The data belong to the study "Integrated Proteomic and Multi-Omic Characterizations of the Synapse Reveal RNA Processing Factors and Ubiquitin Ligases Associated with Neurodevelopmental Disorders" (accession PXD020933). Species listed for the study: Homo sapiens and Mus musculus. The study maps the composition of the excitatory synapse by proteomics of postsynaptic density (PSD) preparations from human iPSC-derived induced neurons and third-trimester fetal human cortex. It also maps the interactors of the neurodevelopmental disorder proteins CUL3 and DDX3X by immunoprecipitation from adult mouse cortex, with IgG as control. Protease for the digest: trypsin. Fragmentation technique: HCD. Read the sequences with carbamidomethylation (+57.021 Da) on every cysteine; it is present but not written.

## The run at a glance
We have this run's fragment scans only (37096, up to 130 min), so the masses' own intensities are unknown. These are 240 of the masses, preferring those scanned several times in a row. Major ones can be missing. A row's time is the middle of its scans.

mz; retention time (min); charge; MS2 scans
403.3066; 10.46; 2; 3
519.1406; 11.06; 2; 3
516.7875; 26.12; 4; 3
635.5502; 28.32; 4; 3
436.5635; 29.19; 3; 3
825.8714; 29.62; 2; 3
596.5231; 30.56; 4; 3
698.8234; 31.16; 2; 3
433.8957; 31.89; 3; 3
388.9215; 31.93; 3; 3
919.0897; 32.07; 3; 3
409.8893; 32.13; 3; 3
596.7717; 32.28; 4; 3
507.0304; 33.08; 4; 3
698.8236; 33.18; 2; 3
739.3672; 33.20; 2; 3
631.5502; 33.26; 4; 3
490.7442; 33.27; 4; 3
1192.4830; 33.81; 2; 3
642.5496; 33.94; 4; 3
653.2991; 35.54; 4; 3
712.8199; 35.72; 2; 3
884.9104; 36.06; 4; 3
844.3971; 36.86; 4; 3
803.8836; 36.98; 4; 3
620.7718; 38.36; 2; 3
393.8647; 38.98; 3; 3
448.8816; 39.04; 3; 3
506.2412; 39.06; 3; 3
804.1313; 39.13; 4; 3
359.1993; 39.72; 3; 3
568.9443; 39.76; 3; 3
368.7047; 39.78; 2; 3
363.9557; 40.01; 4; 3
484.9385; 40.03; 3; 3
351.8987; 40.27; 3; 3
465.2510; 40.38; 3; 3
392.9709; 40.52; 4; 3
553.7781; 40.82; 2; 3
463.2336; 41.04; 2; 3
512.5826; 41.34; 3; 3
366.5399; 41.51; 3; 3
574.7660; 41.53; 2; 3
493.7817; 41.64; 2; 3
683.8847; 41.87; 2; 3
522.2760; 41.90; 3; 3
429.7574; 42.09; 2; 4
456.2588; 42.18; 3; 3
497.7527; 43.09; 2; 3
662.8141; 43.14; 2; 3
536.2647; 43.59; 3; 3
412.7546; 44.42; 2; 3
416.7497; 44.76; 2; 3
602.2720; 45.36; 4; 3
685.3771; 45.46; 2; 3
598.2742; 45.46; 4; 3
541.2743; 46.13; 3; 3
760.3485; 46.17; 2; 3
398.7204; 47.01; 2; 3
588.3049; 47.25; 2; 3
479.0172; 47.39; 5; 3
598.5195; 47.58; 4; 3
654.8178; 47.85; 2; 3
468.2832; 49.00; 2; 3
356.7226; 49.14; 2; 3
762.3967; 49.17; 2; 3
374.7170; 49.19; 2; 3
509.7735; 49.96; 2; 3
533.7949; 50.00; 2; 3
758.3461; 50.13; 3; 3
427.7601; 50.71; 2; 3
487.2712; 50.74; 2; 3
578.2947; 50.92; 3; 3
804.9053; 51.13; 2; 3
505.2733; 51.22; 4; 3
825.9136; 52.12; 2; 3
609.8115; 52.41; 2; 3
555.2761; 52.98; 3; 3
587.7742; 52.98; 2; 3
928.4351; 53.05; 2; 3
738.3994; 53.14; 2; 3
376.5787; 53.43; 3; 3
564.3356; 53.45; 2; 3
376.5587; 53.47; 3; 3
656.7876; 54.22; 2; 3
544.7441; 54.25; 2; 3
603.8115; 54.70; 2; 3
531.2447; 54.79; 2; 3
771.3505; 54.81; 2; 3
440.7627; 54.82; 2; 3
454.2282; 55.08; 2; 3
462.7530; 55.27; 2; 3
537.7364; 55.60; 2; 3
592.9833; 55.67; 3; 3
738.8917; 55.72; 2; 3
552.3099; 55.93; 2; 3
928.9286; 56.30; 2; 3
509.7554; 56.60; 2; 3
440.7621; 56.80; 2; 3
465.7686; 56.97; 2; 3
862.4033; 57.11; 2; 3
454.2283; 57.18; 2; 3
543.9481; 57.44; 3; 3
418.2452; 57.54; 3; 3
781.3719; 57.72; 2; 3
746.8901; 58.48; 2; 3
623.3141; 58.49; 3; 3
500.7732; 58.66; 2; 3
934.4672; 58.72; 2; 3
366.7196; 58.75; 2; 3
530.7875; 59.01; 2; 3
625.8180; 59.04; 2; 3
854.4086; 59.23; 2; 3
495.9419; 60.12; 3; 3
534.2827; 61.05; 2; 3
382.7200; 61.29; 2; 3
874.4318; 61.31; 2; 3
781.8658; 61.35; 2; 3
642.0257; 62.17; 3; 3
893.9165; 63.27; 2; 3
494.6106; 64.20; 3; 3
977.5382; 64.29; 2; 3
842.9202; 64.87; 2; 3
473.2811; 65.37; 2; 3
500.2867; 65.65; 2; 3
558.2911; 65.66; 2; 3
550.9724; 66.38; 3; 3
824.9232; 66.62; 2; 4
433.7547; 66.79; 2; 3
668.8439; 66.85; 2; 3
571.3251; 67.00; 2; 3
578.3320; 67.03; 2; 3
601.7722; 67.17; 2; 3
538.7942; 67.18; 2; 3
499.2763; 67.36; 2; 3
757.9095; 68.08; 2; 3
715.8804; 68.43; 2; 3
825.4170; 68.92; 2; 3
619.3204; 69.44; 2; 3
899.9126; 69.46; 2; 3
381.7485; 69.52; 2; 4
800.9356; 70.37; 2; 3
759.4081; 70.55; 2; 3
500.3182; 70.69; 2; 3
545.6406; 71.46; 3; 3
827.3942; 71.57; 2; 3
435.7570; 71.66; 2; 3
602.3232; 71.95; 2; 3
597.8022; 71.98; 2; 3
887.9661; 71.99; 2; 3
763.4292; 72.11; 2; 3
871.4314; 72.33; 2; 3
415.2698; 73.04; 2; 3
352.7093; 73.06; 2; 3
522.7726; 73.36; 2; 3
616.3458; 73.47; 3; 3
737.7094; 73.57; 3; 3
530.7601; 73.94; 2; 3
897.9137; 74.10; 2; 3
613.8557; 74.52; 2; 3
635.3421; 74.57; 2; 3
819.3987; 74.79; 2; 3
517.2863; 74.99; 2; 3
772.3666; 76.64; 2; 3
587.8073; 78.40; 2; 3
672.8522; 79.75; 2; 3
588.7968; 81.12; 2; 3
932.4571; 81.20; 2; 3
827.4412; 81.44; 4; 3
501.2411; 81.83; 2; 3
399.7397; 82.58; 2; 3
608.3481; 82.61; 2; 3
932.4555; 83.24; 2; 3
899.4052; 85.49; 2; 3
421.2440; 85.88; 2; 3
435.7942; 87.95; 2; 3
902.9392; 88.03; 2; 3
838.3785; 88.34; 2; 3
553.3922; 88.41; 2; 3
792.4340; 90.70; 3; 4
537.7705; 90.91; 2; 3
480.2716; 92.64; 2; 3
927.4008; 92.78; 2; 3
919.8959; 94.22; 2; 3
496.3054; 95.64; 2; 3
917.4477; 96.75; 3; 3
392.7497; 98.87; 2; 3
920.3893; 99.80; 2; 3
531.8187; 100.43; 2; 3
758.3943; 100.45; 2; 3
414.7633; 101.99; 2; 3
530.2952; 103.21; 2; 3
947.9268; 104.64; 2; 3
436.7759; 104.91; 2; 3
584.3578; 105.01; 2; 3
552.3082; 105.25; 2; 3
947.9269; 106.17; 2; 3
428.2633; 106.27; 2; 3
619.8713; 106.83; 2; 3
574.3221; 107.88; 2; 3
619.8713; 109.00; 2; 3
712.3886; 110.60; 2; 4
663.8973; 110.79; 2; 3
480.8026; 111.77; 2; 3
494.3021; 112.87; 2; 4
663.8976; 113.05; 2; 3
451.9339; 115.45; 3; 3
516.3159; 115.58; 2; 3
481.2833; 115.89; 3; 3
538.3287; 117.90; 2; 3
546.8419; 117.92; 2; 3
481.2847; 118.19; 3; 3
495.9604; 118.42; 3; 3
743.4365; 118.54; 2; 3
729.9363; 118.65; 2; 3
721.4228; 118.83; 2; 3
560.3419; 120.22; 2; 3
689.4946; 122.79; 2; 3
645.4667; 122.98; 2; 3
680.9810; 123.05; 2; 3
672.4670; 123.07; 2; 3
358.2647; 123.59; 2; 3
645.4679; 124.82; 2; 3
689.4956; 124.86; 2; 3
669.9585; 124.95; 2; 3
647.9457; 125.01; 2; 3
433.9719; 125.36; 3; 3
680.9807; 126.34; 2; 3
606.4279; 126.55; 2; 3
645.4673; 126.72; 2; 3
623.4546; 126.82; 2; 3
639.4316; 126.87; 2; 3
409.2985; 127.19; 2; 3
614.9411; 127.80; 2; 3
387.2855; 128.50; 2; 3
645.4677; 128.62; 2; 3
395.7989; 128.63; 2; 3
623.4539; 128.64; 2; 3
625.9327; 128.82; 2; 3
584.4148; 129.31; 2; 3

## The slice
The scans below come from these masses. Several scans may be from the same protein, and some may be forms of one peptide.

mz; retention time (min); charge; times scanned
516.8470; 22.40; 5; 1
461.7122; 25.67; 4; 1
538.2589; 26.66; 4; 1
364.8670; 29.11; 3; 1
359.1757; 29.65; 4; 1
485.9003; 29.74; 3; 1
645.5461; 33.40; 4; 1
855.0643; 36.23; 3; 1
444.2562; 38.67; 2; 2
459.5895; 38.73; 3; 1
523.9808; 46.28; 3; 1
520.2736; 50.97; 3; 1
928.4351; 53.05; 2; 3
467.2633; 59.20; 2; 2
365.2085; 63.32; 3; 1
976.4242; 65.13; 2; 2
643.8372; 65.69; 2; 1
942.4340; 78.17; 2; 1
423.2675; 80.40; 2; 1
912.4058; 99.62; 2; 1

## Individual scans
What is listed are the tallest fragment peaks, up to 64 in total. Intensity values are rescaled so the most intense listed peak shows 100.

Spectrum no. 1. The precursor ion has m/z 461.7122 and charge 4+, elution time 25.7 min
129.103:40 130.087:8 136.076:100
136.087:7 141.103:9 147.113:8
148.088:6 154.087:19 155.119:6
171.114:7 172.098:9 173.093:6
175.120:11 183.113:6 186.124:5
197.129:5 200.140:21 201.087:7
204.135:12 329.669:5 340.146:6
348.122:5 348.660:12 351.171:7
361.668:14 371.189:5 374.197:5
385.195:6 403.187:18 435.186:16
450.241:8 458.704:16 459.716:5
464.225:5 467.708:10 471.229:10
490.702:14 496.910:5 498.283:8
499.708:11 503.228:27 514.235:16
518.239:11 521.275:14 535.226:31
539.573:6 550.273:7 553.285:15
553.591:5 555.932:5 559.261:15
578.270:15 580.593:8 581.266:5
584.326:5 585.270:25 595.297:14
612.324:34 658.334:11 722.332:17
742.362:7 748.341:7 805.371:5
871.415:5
Candidate: NIRNNYAEM(+15.99)HAYM(+15.99)GK (confidence 99%)
Source protein: Glutamate receptor ionotropic, NMDA 2B (Grin2b, Q01097)
Peak annotations:
y1+: 147.11
y2+: 204.14
y3+: 351.17
y4+: 514.24
y5+: 585.27
y6+: 722.33
y6++: 361.67
y7++: 435.19
y8++: 499.71
y9++: 535.23
y13+++: 539.57
b4+: 498.28
b5+: 612.32
y1-H2O+: 129.10
y1-NH3+: 130.09
y2-H2O+: 186.12
y5-CH4SO+: 521.28
y6-CH4SO+: 658.33
y6-CH4SO++: 329.67
y7-CH4SO+: 805.37
y7-CH4SO++: 403.19
y8-CH4SO++: 467.71
y8-H2O++: 490.70
y9-CH4SO++: 503.23
b5-NH3+: 595.30
a2+: 200.14
a5+: 584.33
int. AE-CO: 173.09
int. AE: 201.09
int. AEM(+15.99): 348.12
int. RNN: 385.20
immonium Y: 136.08

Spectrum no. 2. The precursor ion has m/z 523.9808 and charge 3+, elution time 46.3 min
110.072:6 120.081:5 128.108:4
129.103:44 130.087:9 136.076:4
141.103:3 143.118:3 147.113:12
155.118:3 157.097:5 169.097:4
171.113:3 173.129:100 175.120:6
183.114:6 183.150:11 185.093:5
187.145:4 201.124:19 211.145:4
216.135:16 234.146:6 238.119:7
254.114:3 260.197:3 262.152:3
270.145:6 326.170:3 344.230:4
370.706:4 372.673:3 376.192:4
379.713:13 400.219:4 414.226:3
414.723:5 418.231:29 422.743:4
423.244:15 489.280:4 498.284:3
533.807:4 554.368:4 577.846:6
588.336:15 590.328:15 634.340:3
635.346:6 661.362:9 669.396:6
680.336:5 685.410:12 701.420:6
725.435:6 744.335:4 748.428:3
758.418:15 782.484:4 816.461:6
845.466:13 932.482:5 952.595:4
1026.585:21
Candidate: SISKKPLDIGLPSSK (confidence 99%)
Source protein: Glutamate receptor ionotropic, NMDA 2B (Grin2b, Q01097)
Peak annotations:
y1+: 147.11
y2+: 234.15
y4+: 418.23
y6+: 588.34
y7+: 701.42
y10+: 1026.59
y11++: 577.85
y13++: 685.41
b2+: 201.12
y1-H2O+: 129.10
y1-NH3+: 130.09
y2-H2O+: 216.14
y4-H2O+: 400.22
b2-H2O+: 183.11
b3-H2O+: 270.15
a2+: 173.13
int. IG-CO: 143.12
int. PS-CO: 157.10
int. IG: 171.11
int. PL-CO: 183.15
int. PS: 185.09
int. PL: 211.15
int. PLD: 326.17
int. SKK: 344.23
Probable co-eluting peptide: LSSPATLNSR (2+), giving y1+ 175.12, y2+ 262.15, y3+ 376.19, y4+ 489.28, y5+ 590.33, y6+ 661.36, y7+ 758.42, y9+ 932.48

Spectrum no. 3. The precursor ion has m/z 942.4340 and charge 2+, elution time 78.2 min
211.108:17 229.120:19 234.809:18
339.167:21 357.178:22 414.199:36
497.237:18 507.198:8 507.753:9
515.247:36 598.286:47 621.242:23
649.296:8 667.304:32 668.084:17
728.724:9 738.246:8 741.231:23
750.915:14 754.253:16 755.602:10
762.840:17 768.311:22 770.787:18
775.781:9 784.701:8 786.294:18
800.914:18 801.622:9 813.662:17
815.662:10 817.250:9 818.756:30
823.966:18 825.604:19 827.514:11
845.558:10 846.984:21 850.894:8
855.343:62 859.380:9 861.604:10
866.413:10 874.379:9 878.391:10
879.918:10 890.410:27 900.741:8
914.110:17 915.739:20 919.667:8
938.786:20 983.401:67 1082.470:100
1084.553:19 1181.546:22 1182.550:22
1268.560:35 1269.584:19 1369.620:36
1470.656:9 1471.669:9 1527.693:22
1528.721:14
Candidate: (+27.99)-VTQGTTSVVQSFNRGDC (confidence 90%)
Peak annotations:
y4+: 507.20
y5+: 621.24
y6+: 768.31
y7+: 855.34
y8+: 983.40
y9+: 1082.47
y10+: 1181.55
y12+: 1369.62
y13+: 1470.66
y14+: 1527.69
b2+: 229.12
b3+: 357.18
b4+: 414.20
b5+: 515.25
b2-H2O+: 211.11
b3-H2O+: 339.17
b5-H2O+: 497.24
b6-H2O+: 598.29
y10+ isotope: 1182.55
y13+ isotope: 1471.67

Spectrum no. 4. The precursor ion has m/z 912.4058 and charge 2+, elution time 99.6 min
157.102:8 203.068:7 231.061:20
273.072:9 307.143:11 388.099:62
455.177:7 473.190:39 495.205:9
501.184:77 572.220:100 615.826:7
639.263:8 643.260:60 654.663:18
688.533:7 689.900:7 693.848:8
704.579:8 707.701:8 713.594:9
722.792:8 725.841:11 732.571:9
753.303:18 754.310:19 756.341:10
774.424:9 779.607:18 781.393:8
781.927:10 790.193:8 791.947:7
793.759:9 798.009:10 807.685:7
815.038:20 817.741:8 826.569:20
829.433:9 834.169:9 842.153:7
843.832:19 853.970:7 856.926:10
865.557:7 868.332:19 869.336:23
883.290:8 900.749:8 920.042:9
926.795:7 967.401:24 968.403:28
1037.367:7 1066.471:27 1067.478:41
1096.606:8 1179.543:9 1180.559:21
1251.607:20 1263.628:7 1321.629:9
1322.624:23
Candidate: DDELTALVVDNGSGMCK (confidence 90%)
Source protein: Beta-actin-like protein 2 (Actbl2, Q8BFZ3)
Peak annotations:
y2+: 307.14
y4+: 495.21
y6+: 639.26
y7+: 753.30
y8+: 868.33
y9+: 967.40
y10+: 1066.47
y11+: 1179.54
b2+: 231.06
b4+: 473.19
b4-H2O+: 455.18
a2+: 203.07
y9+ isotope: 968.40

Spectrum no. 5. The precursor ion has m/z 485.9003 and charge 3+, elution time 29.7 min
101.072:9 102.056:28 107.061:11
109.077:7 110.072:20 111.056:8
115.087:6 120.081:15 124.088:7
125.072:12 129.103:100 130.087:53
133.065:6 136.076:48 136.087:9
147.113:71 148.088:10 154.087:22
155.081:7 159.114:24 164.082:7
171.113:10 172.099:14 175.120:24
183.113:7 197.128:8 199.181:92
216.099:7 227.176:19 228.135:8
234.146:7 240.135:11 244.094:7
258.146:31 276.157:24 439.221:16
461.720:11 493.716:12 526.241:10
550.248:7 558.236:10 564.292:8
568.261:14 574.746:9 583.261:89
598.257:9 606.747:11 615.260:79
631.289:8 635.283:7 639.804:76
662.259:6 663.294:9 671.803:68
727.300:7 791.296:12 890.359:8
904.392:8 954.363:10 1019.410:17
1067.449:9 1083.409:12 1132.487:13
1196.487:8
Candidate: ILNEM(+15.99)RDQ(+0.98)YEK (confidence 98%)
Source protein: Keratin, type I cytoskeletal 14 (KRT14, P02533, Homo sapiens) (or a close relative), a common contaminant
Peak annotations:
y1+: 147.11
y2+: 276.16
y3+: 439.22
y4+: 568.26
y7++: 493.72
y8++: 558.24
y9++: 615.26
y10++: 671.80
b2+: 227.18
y1-H2O+: 129.10
y1-NH3+: 130.09
y2-H2O+: 258.15
y4-H2O+: 550.25
y7-CH4SO++: 461.72
y8-CH4SO++: 526.24
y9-CH4SO++: 583.26
y9-NH3++: 606.75
y10-CH4SO++: 639.80
y10-NH3++: 663.29
a2+: 199.18
int. NE-CO: 216.10
int. LN: 228.14
int. NE: 244.09
immonium E: 102.06
immonium Y: 136.08

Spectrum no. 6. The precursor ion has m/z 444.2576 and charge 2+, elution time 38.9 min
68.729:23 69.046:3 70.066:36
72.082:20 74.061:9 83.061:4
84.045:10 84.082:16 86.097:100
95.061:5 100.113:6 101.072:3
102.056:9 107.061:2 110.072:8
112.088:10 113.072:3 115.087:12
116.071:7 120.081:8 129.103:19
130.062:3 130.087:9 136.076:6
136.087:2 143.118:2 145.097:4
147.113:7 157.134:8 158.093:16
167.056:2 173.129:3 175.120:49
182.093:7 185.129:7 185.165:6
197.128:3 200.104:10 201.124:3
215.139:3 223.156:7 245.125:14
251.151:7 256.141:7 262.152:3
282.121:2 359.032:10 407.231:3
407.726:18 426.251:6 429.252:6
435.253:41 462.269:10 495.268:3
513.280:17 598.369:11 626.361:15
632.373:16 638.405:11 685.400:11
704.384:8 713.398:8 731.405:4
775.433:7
Candidate: RVEQLSR (confidence 55%)
Peak annotations:
y1+: 175.12
y2+: 262.15
y6+: 731.41
b4+: 513.28
b5+: 626.36
b6+: 713.40
y1-NH3+: 158.09
y2-NH3+: 245.13
b4-H2O+: 495.27
a5+: 598.37
a6+: 685.40
prec-H2O++: 435.25
int. LS-CO: 173.13
int. LS: 201.12
immonium V: 72.08
immonium E-H2O: 84.05
immonium L/I: 86.10
immonium Q: 101.07
immonium E: 102.06
immonium R-NH3: 112.09

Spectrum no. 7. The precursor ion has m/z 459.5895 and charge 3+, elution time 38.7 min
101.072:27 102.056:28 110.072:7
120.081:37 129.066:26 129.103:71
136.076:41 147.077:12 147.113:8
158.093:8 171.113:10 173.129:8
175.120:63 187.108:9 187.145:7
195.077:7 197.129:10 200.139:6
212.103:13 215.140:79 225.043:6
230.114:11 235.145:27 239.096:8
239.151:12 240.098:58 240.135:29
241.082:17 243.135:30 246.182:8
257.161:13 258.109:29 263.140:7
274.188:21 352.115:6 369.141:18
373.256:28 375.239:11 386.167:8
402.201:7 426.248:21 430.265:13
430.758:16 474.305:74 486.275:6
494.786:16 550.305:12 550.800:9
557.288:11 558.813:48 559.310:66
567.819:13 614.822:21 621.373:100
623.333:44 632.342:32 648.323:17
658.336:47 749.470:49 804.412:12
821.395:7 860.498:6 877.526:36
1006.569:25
Candidate: IEQEQKFTVVR (confidence 99%)
Source protein: Plasma membrane calcium-transporting ATPase 2 (Atp2b2, Q9R0K7)
Peak annotations:
y1+: 175.12
y2+: 274.19
y3+: 373.26
y4+: 474.31
y5+: 621.37
y6+: 749.47
y6++: 375.24
y7+: 877.53
y8+: 1006.57
y9++: 567.82
y10++: 632.34
b2+: 243.14
y1-NH3+: 158.09
y2-NH3+: 257.16
y7-NH3+: 860.50
y7-H2O++: 430.27
y7-NH3++: 430.76
y8-H2O++: 494.79
y9-H2O++: 558.81
y9-NH3++: 559.31
y10-H2O++: 623.33
a2+: 215.14
int. EQ-CO: 230.11
int. EQ-H2O: 240.10
int. EQ: 258.11
int. QEQ: 386.17
immonium Q: 101.07
immonium E: 102.06
immonium F: 120.08

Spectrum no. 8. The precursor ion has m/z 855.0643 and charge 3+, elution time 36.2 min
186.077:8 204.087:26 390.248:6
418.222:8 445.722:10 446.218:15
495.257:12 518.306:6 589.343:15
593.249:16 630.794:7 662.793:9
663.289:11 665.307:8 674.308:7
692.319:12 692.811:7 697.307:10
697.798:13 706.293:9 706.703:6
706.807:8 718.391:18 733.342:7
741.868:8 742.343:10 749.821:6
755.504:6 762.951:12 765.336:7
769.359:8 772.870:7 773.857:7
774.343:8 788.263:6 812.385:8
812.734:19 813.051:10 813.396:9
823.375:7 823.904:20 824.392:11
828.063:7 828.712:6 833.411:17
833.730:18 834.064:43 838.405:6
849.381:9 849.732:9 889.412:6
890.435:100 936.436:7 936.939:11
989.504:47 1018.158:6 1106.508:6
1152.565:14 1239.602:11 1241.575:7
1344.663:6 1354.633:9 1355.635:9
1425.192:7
Candidate: HQ(-17.03)GVMVGMGQKDCYVGDEAQSKR (confidence 35%)
Source protein: Beta-actin-like protein 2 (Actbl2, Q8BFZ3), if the peptide is right
Peak annotations:
y3+: 390.25
y4+: 518.31
y5+: 589.34
y6+: 718.39
y7+: 833.41
y8+: 890.44
y8++: 445.72
y9+: 989.50
y9++: 495.26
y10+: 1152.57
y16++: 936.44
b7+: 692.32
b13++: 706.29
y13-H2O++: 769.36
b7-H2O+: 674.31
prec-NH3+++: 849.38
y16++ isotope: 936.94

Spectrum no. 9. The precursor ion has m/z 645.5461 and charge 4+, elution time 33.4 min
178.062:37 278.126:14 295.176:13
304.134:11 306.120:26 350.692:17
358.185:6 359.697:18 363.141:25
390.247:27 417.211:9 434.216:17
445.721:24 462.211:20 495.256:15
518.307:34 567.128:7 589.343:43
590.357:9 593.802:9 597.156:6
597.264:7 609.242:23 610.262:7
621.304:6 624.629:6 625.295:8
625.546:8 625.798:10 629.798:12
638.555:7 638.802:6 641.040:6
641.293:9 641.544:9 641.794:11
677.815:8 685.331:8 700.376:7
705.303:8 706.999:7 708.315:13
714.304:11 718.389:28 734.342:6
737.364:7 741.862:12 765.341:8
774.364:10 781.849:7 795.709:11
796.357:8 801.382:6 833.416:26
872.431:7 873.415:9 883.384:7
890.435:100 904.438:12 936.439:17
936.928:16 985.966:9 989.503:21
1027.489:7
Candidate: HQ(-17.03)GVM(+15.99)VGMGQKDCYVGDEAQSKR (confidence 35%)
Source protein: Beta-actin-like protein 2 (Actbl2, Q8BFZ3), if the peptide is right
Peak annotations:
y3+: 390.25
y4+: 518.31
y5+: 589.34
y5++: 295.18
y6+: 718.39
y6++: 359.70
y7+: 833.42
y7++: 417.21
y8+: 890.44
y8++: 445.72
y9+: 989.50
y9++: 495.26
b3+: 306.12
b7+: 708.32
b13++: 714.30
y6-H2O+: 700.38
y6-H2O++: 350.69
y8-H2O+: 872.43
y8-NH3+: 873.42
a3+: 278.13
prec-H2O++++: 641.04
prec-NH3++++: 641.29
int. GVM(+15.99): 304.13
prec-NH3++++ isotope: 641.54
prec-NH3++++ 2nd isotope: 641.79

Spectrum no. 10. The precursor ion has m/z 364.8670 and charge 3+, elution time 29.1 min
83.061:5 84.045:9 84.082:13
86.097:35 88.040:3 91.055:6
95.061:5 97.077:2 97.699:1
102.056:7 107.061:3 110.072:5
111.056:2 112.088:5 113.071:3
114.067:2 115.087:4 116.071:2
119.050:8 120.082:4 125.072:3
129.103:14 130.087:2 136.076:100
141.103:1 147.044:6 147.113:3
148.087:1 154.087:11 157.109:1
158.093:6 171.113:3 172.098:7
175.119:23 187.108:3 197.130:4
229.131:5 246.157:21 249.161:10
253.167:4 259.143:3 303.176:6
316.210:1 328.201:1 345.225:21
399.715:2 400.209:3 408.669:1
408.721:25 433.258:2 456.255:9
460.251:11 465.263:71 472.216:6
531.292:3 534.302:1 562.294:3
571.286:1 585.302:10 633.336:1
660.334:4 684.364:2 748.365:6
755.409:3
Candidate: YLREADVAR (confidence 99%)
Source protein: Protein THEM6 (Them6, Q80ZW2)
Peak annotations:
y1+: 175.12
y2+: 246.16
y3+: 345.23
y4+: 460.25
y5+: 531.29
y6+: 660.33
y7++: 408.72
y8++: 465.26
b3+: 433.26
b4+: 562.29
b5+: 633.34
b6+: 748.37
y1-H2O+: 157.11
y1-NH3+: 158.09
y2-NH3+: 229.13
y3-NH3+: 328.20
y7-H2O++: 399.72
y7-NH3++: 400.21
y8-H2O++: 456.26
b2-H2O+: 259.14
a2+: 249.16
a4+: 534.30
int. VA: 171.11
int. READ: 472.22
immonium E-H2O: 84.05
immonium L/I: 86.10
immonium D: 88.04
immonium E: 102.06
immonium R-NH3: 112.09
immonium Y: 136.08

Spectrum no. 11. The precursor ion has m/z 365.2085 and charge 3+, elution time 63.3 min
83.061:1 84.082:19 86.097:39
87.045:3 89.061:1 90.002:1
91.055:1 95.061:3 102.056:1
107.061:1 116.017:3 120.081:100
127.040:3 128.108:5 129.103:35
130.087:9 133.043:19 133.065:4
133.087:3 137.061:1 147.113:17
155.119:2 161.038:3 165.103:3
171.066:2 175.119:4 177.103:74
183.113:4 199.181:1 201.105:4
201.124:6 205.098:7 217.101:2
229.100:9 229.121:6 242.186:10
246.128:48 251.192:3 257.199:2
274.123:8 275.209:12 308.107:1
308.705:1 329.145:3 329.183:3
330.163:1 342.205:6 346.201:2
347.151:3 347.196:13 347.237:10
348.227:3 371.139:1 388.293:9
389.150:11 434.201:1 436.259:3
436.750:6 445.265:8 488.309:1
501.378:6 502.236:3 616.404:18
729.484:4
Candidate: GFCIDILKK (confidence 99%)
Source protein: Glutamate receptor ionotropic, NMDA 2B (Grin2b, Q01097) (or a close relative)
Peak annotations:
y1+: 147.11
y2+: 275.21
y3+: 388.29
y4+: 501.38
y4++: 251.19
y5+: 616.40
y5++: 308.71
y6+: 729.48
y7++: 445.27
y8+++: 346.20
b2+: 205.10
y1-H2O+: 129.10
y1-NH3+: 130.09
y2-H2O+: 257.20
y7-H2O++: 436.26
y7-NH3++: 436.75
a2+: 177.10
int. ID-CO: 201.12
int. ID: 229.12
int. LK: 242.19
int. CI-CO: 246.13
int. CI: 274.12
int. FC: 308.11
int. IDI: 342.21
int. CID: 389.15
int. CIDI: 502.24
immonium K-NH3: 84.08
immonium L/I: 86.10
immonium F: 120.08
immonium C(cam): 133.04

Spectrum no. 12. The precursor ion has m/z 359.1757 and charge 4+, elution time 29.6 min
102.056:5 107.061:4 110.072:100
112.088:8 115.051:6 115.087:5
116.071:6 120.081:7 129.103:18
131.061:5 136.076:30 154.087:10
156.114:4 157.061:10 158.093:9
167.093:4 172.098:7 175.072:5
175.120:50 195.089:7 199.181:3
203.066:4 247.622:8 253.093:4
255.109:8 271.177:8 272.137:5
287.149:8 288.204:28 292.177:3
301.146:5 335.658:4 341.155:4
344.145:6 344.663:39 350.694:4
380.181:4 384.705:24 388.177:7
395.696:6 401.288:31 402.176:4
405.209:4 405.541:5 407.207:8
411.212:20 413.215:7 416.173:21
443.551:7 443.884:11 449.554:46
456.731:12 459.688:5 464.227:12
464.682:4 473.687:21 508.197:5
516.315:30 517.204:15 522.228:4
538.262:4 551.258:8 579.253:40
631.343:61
Candidate: SDRYSGHDDLIR (confidence 99%)
Source protein: Glutamate receptor ionotropic, NMDA 2B (Grin2b, Q01097)
Peak annotations:
y1+: 175.12
y2+: 288.20
y3+: 401.29
y4+: 516.32
y5+: 631.34
y6++: 384.71
y7++: 413.22
y8++: 456.73
y9++: 538.26
y10+++: 411.21
y11+++: 449.55
b2+: 203.07
b4+: 522.23
b7++: 402.18
b8++: 459.69
b9++: 517.20
y1-NH3+: 158.09
y2-NH3+: 271.18
b3-H2O+: 341.16
b9-H2O++: 508.20
a2+: 175.07
int. GH-CO: 167.09
int. GH: 195.09
int. HD: 253.09
int. DR: 272.14
int. DDL: 344.15
int. RYS: 407.21
int. RYSG: 464.23
immonium H: 110.07
immonium R-NH3: 112.09
immonium Y: 136.08

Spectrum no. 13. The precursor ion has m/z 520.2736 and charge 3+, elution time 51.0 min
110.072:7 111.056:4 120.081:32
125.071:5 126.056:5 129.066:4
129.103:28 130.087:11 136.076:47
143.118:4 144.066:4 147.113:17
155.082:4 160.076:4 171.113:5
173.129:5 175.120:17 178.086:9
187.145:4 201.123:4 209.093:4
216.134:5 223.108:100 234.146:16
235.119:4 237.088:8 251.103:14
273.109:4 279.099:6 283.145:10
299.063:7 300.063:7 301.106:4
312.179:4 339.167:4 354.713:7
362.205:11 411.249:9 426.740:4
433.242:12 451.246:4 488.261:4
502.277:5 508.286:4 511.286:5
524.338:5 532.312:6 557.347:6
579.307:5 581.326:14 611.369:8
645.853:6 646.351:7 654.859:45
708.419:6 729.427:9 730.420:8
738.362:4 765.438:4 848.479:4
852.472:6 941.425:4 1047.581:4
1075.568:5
Candidate: SYFFRQPTVAGASK (confidence 99%)
Source protein: Glutamate receptor ionotropic, NMDA 2B (Grin2b, Q01097)
Peak annotations:
y1+: 147.11
y2+: 234.15
y4+: 362.21
y5+: 433.24
y6+: 532.31
y11++: 581.33
y12++: 654.86
b2+: 251.10
y1-H2O+: 129.10
y1-NH3+: 130.09
y2-H2O+: 216.13
y12-H2O++: 645.85
y12-NH3++: 646.35
a2+: 223.11
int. AG: 129.07
int. VA-CO: 143.12
int. VA: 171.11
int. TV-CO: 173.13
int. TV: 201.12
int. FFR: 451.25
int. FFRQ: 579.31
immonium F: 120.08
immonium Y: 136.08

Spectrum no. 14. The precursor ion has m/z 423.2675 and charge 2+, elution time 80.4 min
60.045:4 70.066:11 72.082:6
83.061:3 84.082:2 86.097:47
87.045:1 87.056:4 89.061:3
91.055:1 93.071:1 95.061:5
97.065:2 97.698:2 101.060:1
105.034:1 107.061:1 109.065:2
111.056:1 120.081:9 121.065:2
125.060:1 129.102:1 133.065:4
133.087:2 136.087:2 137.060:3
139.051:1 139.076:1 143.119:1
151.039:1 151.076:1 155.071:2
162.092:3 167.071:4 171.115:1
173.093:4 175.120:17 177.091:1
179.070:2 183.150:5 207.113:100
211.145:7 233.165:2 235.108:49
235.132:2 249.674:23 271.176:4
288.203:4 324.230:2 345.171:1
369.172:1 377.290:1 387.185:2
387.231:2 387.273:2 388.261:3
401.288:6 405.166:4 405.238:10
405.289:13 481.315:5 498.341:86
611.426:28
Candidate: SFIPLLR (confidence 65%)
Source protein: Protein VAC14 homolog (Vac14, Q80WQ2) (or a close relative), if the peptide is right
Peak annotations:
y1+: 175.12
y2+: 288.20
y3+: 401.29
y4+: 498.34
y4++: 249.67
y5+: 611.43
b2+: 235.11
y2-NH3+: 271.18
y4-NH3+: 481.32
a1+: 60.05
a2+: 207.11
int. IP-CO: 183.15
int. IP: 211.15
int. IPL: 324.23
immonium P: 70.07
immonium L/I: 86.10
immonium F: 120.08

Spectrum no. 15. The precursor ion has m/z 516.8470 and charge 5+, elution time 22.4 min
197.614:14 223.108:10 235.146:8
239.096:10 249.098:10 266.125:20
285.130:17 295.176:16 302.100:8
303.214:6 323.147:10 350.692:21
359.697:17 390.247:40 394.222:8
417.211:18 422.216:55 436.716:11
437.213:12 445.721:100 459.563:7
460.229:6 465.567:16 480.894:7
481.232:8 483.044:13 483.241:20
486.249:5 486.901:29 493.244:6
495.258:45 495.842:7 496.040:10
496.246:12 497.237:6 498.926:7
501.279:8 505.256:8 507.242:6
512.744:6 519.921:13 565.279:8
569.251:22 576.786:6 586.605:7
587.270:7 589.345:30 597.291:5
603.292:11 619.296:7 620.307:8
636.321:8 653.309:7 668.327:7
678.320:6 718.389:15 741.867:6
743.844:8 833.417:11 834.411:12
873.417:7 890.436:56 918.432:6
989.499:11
Candidate: HQGVMVGMGQKDCYVGDEAQSKR (confidence 90%)
Source protein: Beta-actin-like protein 2 (Actbl2, Q8BFZ3)
Peak annotations:
y2+: 303.21
y3+: 390.25
y5+: 589.35
y5++: 295.18
y6+: 718.39
y6++: 359.70
y7+: 833.42
y7++: 417.21
y8+: 890.44
y8++: 445.72
y9+: 989.50
y9++: 495.26
y10++: 576.79
b2+: 266.13
b3+: 323.15
b4+: 422.22
y4-NH3+: 501.28
y6-H2O++: 350.69
y8-NH3+: 873.42
y8-H2O++: 436.72
y8-NH3++: 437.21
y9-H2O++: 486.25
b2-NH3+: 249.10
a4+: 394.22
int. GDE: 302.10

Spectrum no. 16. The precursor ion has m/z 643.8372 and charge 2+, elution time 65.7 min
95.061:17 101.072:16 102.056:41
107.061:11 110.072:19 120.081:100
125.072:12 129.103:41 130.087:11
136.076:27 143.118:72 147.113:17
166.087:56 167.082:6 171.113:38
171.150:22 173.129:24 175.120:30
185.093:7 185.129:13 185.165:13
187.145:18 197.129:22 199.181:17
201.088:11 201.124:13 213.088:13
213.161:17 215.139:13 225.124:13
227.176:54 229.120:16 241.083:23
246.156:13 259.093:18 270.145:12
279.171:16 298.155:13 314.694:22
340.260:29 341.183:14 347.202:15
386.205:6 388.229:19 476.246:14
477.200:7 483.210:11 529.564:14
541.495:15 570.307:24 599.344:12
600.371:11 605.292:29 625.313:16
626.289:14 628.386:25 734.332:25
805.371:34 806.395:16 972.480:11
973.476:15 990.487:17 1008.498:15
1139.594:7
Candidate: GINTKYETTIF (confidence 99%)
Source protein: Ankyrin repeat and sterile alpha motif domain-containing protein 1B (Anks1b, Q8BIZ1)
Peak annotations:
y1+: 166.09
y2+: 279.17
b2+: 171.11
b4+: 386.21
b9+: 1008.50
b9-H2O+: 990.49
a2+: 143.12
immonium E: 102.06
immonium F: 120.08
immonium Y: 136.08

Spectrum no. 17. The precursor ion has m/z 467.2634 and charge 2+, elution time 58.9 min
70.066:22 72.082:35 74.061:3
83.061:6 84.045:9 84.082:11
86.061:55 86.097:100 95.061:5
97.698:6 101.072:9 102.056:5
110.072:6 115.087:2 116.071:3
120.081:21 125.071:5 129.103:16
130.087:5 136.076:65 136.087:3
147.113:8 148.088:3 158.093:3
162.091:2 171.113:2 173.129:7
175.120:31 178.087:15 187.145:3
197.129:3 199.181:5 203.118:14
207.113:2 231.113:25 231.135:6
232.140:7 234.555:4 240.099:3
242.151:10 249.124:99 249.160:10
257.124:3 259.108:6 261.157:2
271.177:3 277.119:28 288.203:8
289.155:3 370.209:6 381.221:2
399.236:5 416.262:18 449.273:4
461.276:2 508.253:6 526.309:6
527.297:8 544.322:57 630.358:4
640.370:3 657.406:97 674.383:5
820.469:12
Candidate: EFIQLAGR (confidence 98%)
Source protein: Protein VAC14 homolog (Vac14, Q80WQ2)
Peak annotations:
y1+: 175.12
y2+: 232.14
y4+: 416.26
y5+: 544.32
y6+: 657.41
b2+: 277.12
y1-NH3+: 158.09
y4-NH3+: 399.24
y5-NH3+: 527.30
b2-H2O+: 259.11
a1+: 102.06
a2+: 249.12
int. IQ: 242.15
int. QLAG: 370.21
immonium E-H2O: 84.05
immonium L/I: 86.10
immonium Q: 101.07
immonium F: 120.08

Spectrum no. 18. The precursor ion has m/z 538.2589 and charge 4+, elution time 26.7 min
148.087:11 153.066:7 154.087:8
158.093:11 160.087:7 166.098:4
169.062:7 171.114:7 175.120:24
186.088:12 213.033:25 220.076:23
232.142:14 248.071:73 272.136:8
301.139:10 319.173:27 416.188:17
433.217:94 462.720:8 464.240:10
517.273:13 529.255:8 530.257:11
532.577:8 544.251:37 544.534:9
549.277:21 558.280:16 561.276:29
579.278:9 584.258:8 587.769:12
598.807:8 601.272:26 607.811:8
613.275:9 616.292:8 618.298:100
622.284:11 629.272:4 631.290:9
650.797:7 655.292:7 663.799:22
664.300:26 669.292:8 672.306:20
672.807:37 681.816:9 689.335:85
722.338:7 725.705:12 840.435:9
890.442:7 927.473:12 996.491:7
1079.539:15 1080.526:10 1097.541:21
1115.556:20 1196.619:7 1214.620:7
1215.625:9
Candidate: SCPSKLHNYSSTVAGQNSGR (confidence 99%)
Source protein: Glutamate receptor ionotropic, NMDA 2B (Grin2b, Q01097)
Peak annotations:
y1+: 175.12
y2+: 232.14
y3+: 319.17
y3++: 160.09
y4+: 433.22
y5+: 561.28
y6+: 618.30
y7+: 689.34
b2+: 248.07
b8++: 462.72
b9++: 544.25
b10++: 587.77
b11++: 631.29
b12++: 681.82
y1-NH3+: 158.09
y4-NH3+: 416.19
y5-H2O++: 272.14
y6-NH3+: 601.27
y6-NH3++: 301.14
y7-NH3+: 672.31
b11-H2O++: 622.28
b12-H2O++: 672.81
b13-H2O++: 722.34
a2+: 220.08
int. VA: 171.11
int. GQ: 186.09

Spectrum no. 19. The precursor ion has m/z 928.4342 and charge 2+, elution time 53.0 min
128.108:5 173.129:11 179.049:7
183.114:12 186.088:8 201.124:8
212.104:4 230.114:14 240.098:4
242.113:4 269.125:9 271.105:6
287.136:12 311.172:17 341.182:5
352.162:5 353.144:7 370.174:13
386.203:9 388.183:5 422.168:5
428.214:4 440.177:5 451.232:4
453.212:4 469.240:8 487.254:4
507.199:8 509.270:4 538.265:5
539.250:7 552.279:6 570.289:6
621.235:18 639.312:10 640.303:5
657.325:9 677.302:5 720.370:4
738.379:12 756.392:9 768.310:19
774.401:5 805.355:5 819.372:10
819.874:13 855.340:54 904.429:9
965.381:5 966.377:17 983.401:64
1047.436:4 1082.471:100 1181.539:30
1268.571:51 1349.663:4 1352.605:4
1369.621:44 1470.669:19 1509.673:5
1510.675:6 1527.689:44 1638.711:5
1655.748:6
Compared with scan 3, the neutral mass is about 28.00 Da lighter. The peaks in common include scan 3's y6+, y7+, y8+, y9+, y10+, y12+, y13+ and y14+. Moved by the same mass: that scan's b2+ to 201.12, b4+ to 386.20, b5+ to 487.25.
Candidate: VTQGTTSVVQSFNRGDC (confidence 99%)
Peak annotations:
y1+: 179.05
y4+: 507.20
y6+: 768.31
y7+: 855.34
y8+: 983.40
y9+: 1082.47
y10+: 1181.54
y11+: 1268.57
y12+: 1369.62
y13+: 1470.67
y14+: 1527.69
y15+: 1655.75
b2+: 201.12
b4+: 386.20
b5+: 487.25
b8+: 774.40
b13+: 1349.66
y8-NH3+: 966.38
y14-H2O+: 1509.67
y14-NH3+: 1510.68
y15-NH3+: 1638.71
y15-H2O++: 819.37
b2-H2O+: 183.11
b3-H2O+: 311.17
b5-H2O+: 469.24
b6-H2O+: 570.29
b7-H2O+: 657.33
b8-H2O+: 756.39
a2+: 173.13
int. QG: 186.09
int. TQ-H2O: 212.10
int. TQ: 230.11
int. TQG-H2O: 269.13
int. TQG: 287.14
int. TQGT: 388.18
y15-H2O++ isotope: 819.87

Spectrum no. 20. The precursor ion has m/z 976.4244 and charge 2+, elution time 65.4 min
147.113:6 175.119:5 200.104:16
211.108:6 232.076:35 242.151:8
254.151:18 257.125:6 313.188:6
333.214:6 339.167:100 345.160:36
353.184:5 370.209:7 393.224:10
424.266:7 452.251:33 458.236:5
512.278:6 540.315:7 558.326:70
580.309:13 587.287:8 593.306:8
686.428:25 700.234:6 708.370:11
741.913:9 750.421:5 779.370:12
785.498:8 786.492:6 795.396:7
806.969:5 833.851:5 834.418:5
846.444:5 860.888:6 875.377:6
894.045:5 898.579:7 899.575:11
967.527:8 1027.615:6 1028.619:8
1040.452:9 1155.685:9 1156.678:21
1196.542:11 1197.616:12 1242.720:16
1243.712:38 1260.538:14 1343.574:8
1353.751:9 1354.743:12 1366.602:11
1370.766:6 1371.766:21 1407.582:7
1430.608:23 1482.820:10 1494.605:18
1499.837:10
Candidate: ACLISM(+15.99)GYNM(+15.99)GEAEFAR (confidence 99%)
Source protein: F-actin cross-linking protein (Actn1, A1BN54)
Peak annotations:
y1+: 175.12
y3+: 393.22
y5+: 593.31
y7+: 779.37
y9+: 1040.45
y11+: 1260.54
y12+: 1407.58
y13+: 1494.61
y15++: 860.89
b2+: 232.08
b3+: 345.16
y11-CH4SO+: 1196.54
y12-CH4SO+: 1343.57
y13-CH4SO+: 1430.61

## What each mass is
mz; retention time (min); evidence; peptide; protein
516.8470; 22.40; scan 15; HQGVMVGMGQKDCYVGDEAQSKR; Actbl2
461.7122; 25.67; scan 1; NIRNNYAEM(+15.99)HAYM(+15.99)GK; Grin2b
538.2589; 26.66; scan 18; SCPSKLHNYSSTVAGQNSGR; Grin2b
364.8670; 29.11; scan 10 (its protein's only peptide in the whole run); YLREADVAR; Them6 (rests on one peptide)
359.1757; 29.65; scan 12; SDRYSGHDDLIR; Grin2b
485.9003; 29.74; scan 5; ILNEM(+15.99)RDQ(+0.98)YEK; KRT14 of Homo sapiens (or a close relative), a contaminant
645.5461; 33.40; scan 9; HQ(-17.03)GVM(+15.99)VGMGQKDCYVGDEAQSKR (only a guess); Actbl2, if the peptide is right
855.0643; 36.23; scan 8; HQ(-17.03)GVMVGMGQKDCYVGDEAQSKR (only a guess); Actbl2, if the peptide is right
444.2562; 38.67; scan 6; RVEQLSR (uncertain); -
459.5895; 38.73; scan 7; IEQEQKFTVVR; Atp2b2
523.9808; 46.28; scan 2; SISKKPLDIGLPSSK; Grin2b
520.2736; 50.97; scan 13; SYFFRQPTVAGASK; Grin2b
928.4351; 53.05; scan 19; VTQGTTSVVQSFNRGDC; -
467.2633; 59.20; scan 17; EFIQLAGR; Vac14
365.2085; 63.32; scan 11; GFCIDILKK; Grin2b (or a close relative)
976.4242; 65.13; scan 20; ACLISM(+15.99)GYNM(+15.99)GEAEFAR; Actn1
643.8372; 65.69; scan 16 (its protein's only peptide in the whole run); GINTKYETTIF; Anks1b (rests on one peptide)
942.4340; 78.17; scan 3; (+27.99)-VTQGTTSVVQSFNRGDC; -
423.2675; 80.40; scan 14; SFIPLLR (uncertain); Vac14 (or a close relative), if the peptide is right
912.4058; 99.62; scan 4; DDELTALVVDNGSGMCK; Actbl2

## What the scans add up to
- Scans 1, 2, 11, 12, 13 and 18: 6 peptides of Glutamate receptor ionotropic, NMDA 2B (Grin2b, Q01097). These scans cover residues 459-467, 694-708, 1017-1031, 1046-1057, 1217-1236 and 1401-1414 of its 1482 residues. 1 of the peptides could also come from a close relative.
- Scans 4 and 15: 2 peptides of Beta-actin-like protein 2 (Actbl2, Q8BFZ3). These scans cover residues 3-19 and 41-63 of its 376 residues. Scans 8 and 9 may belong here too.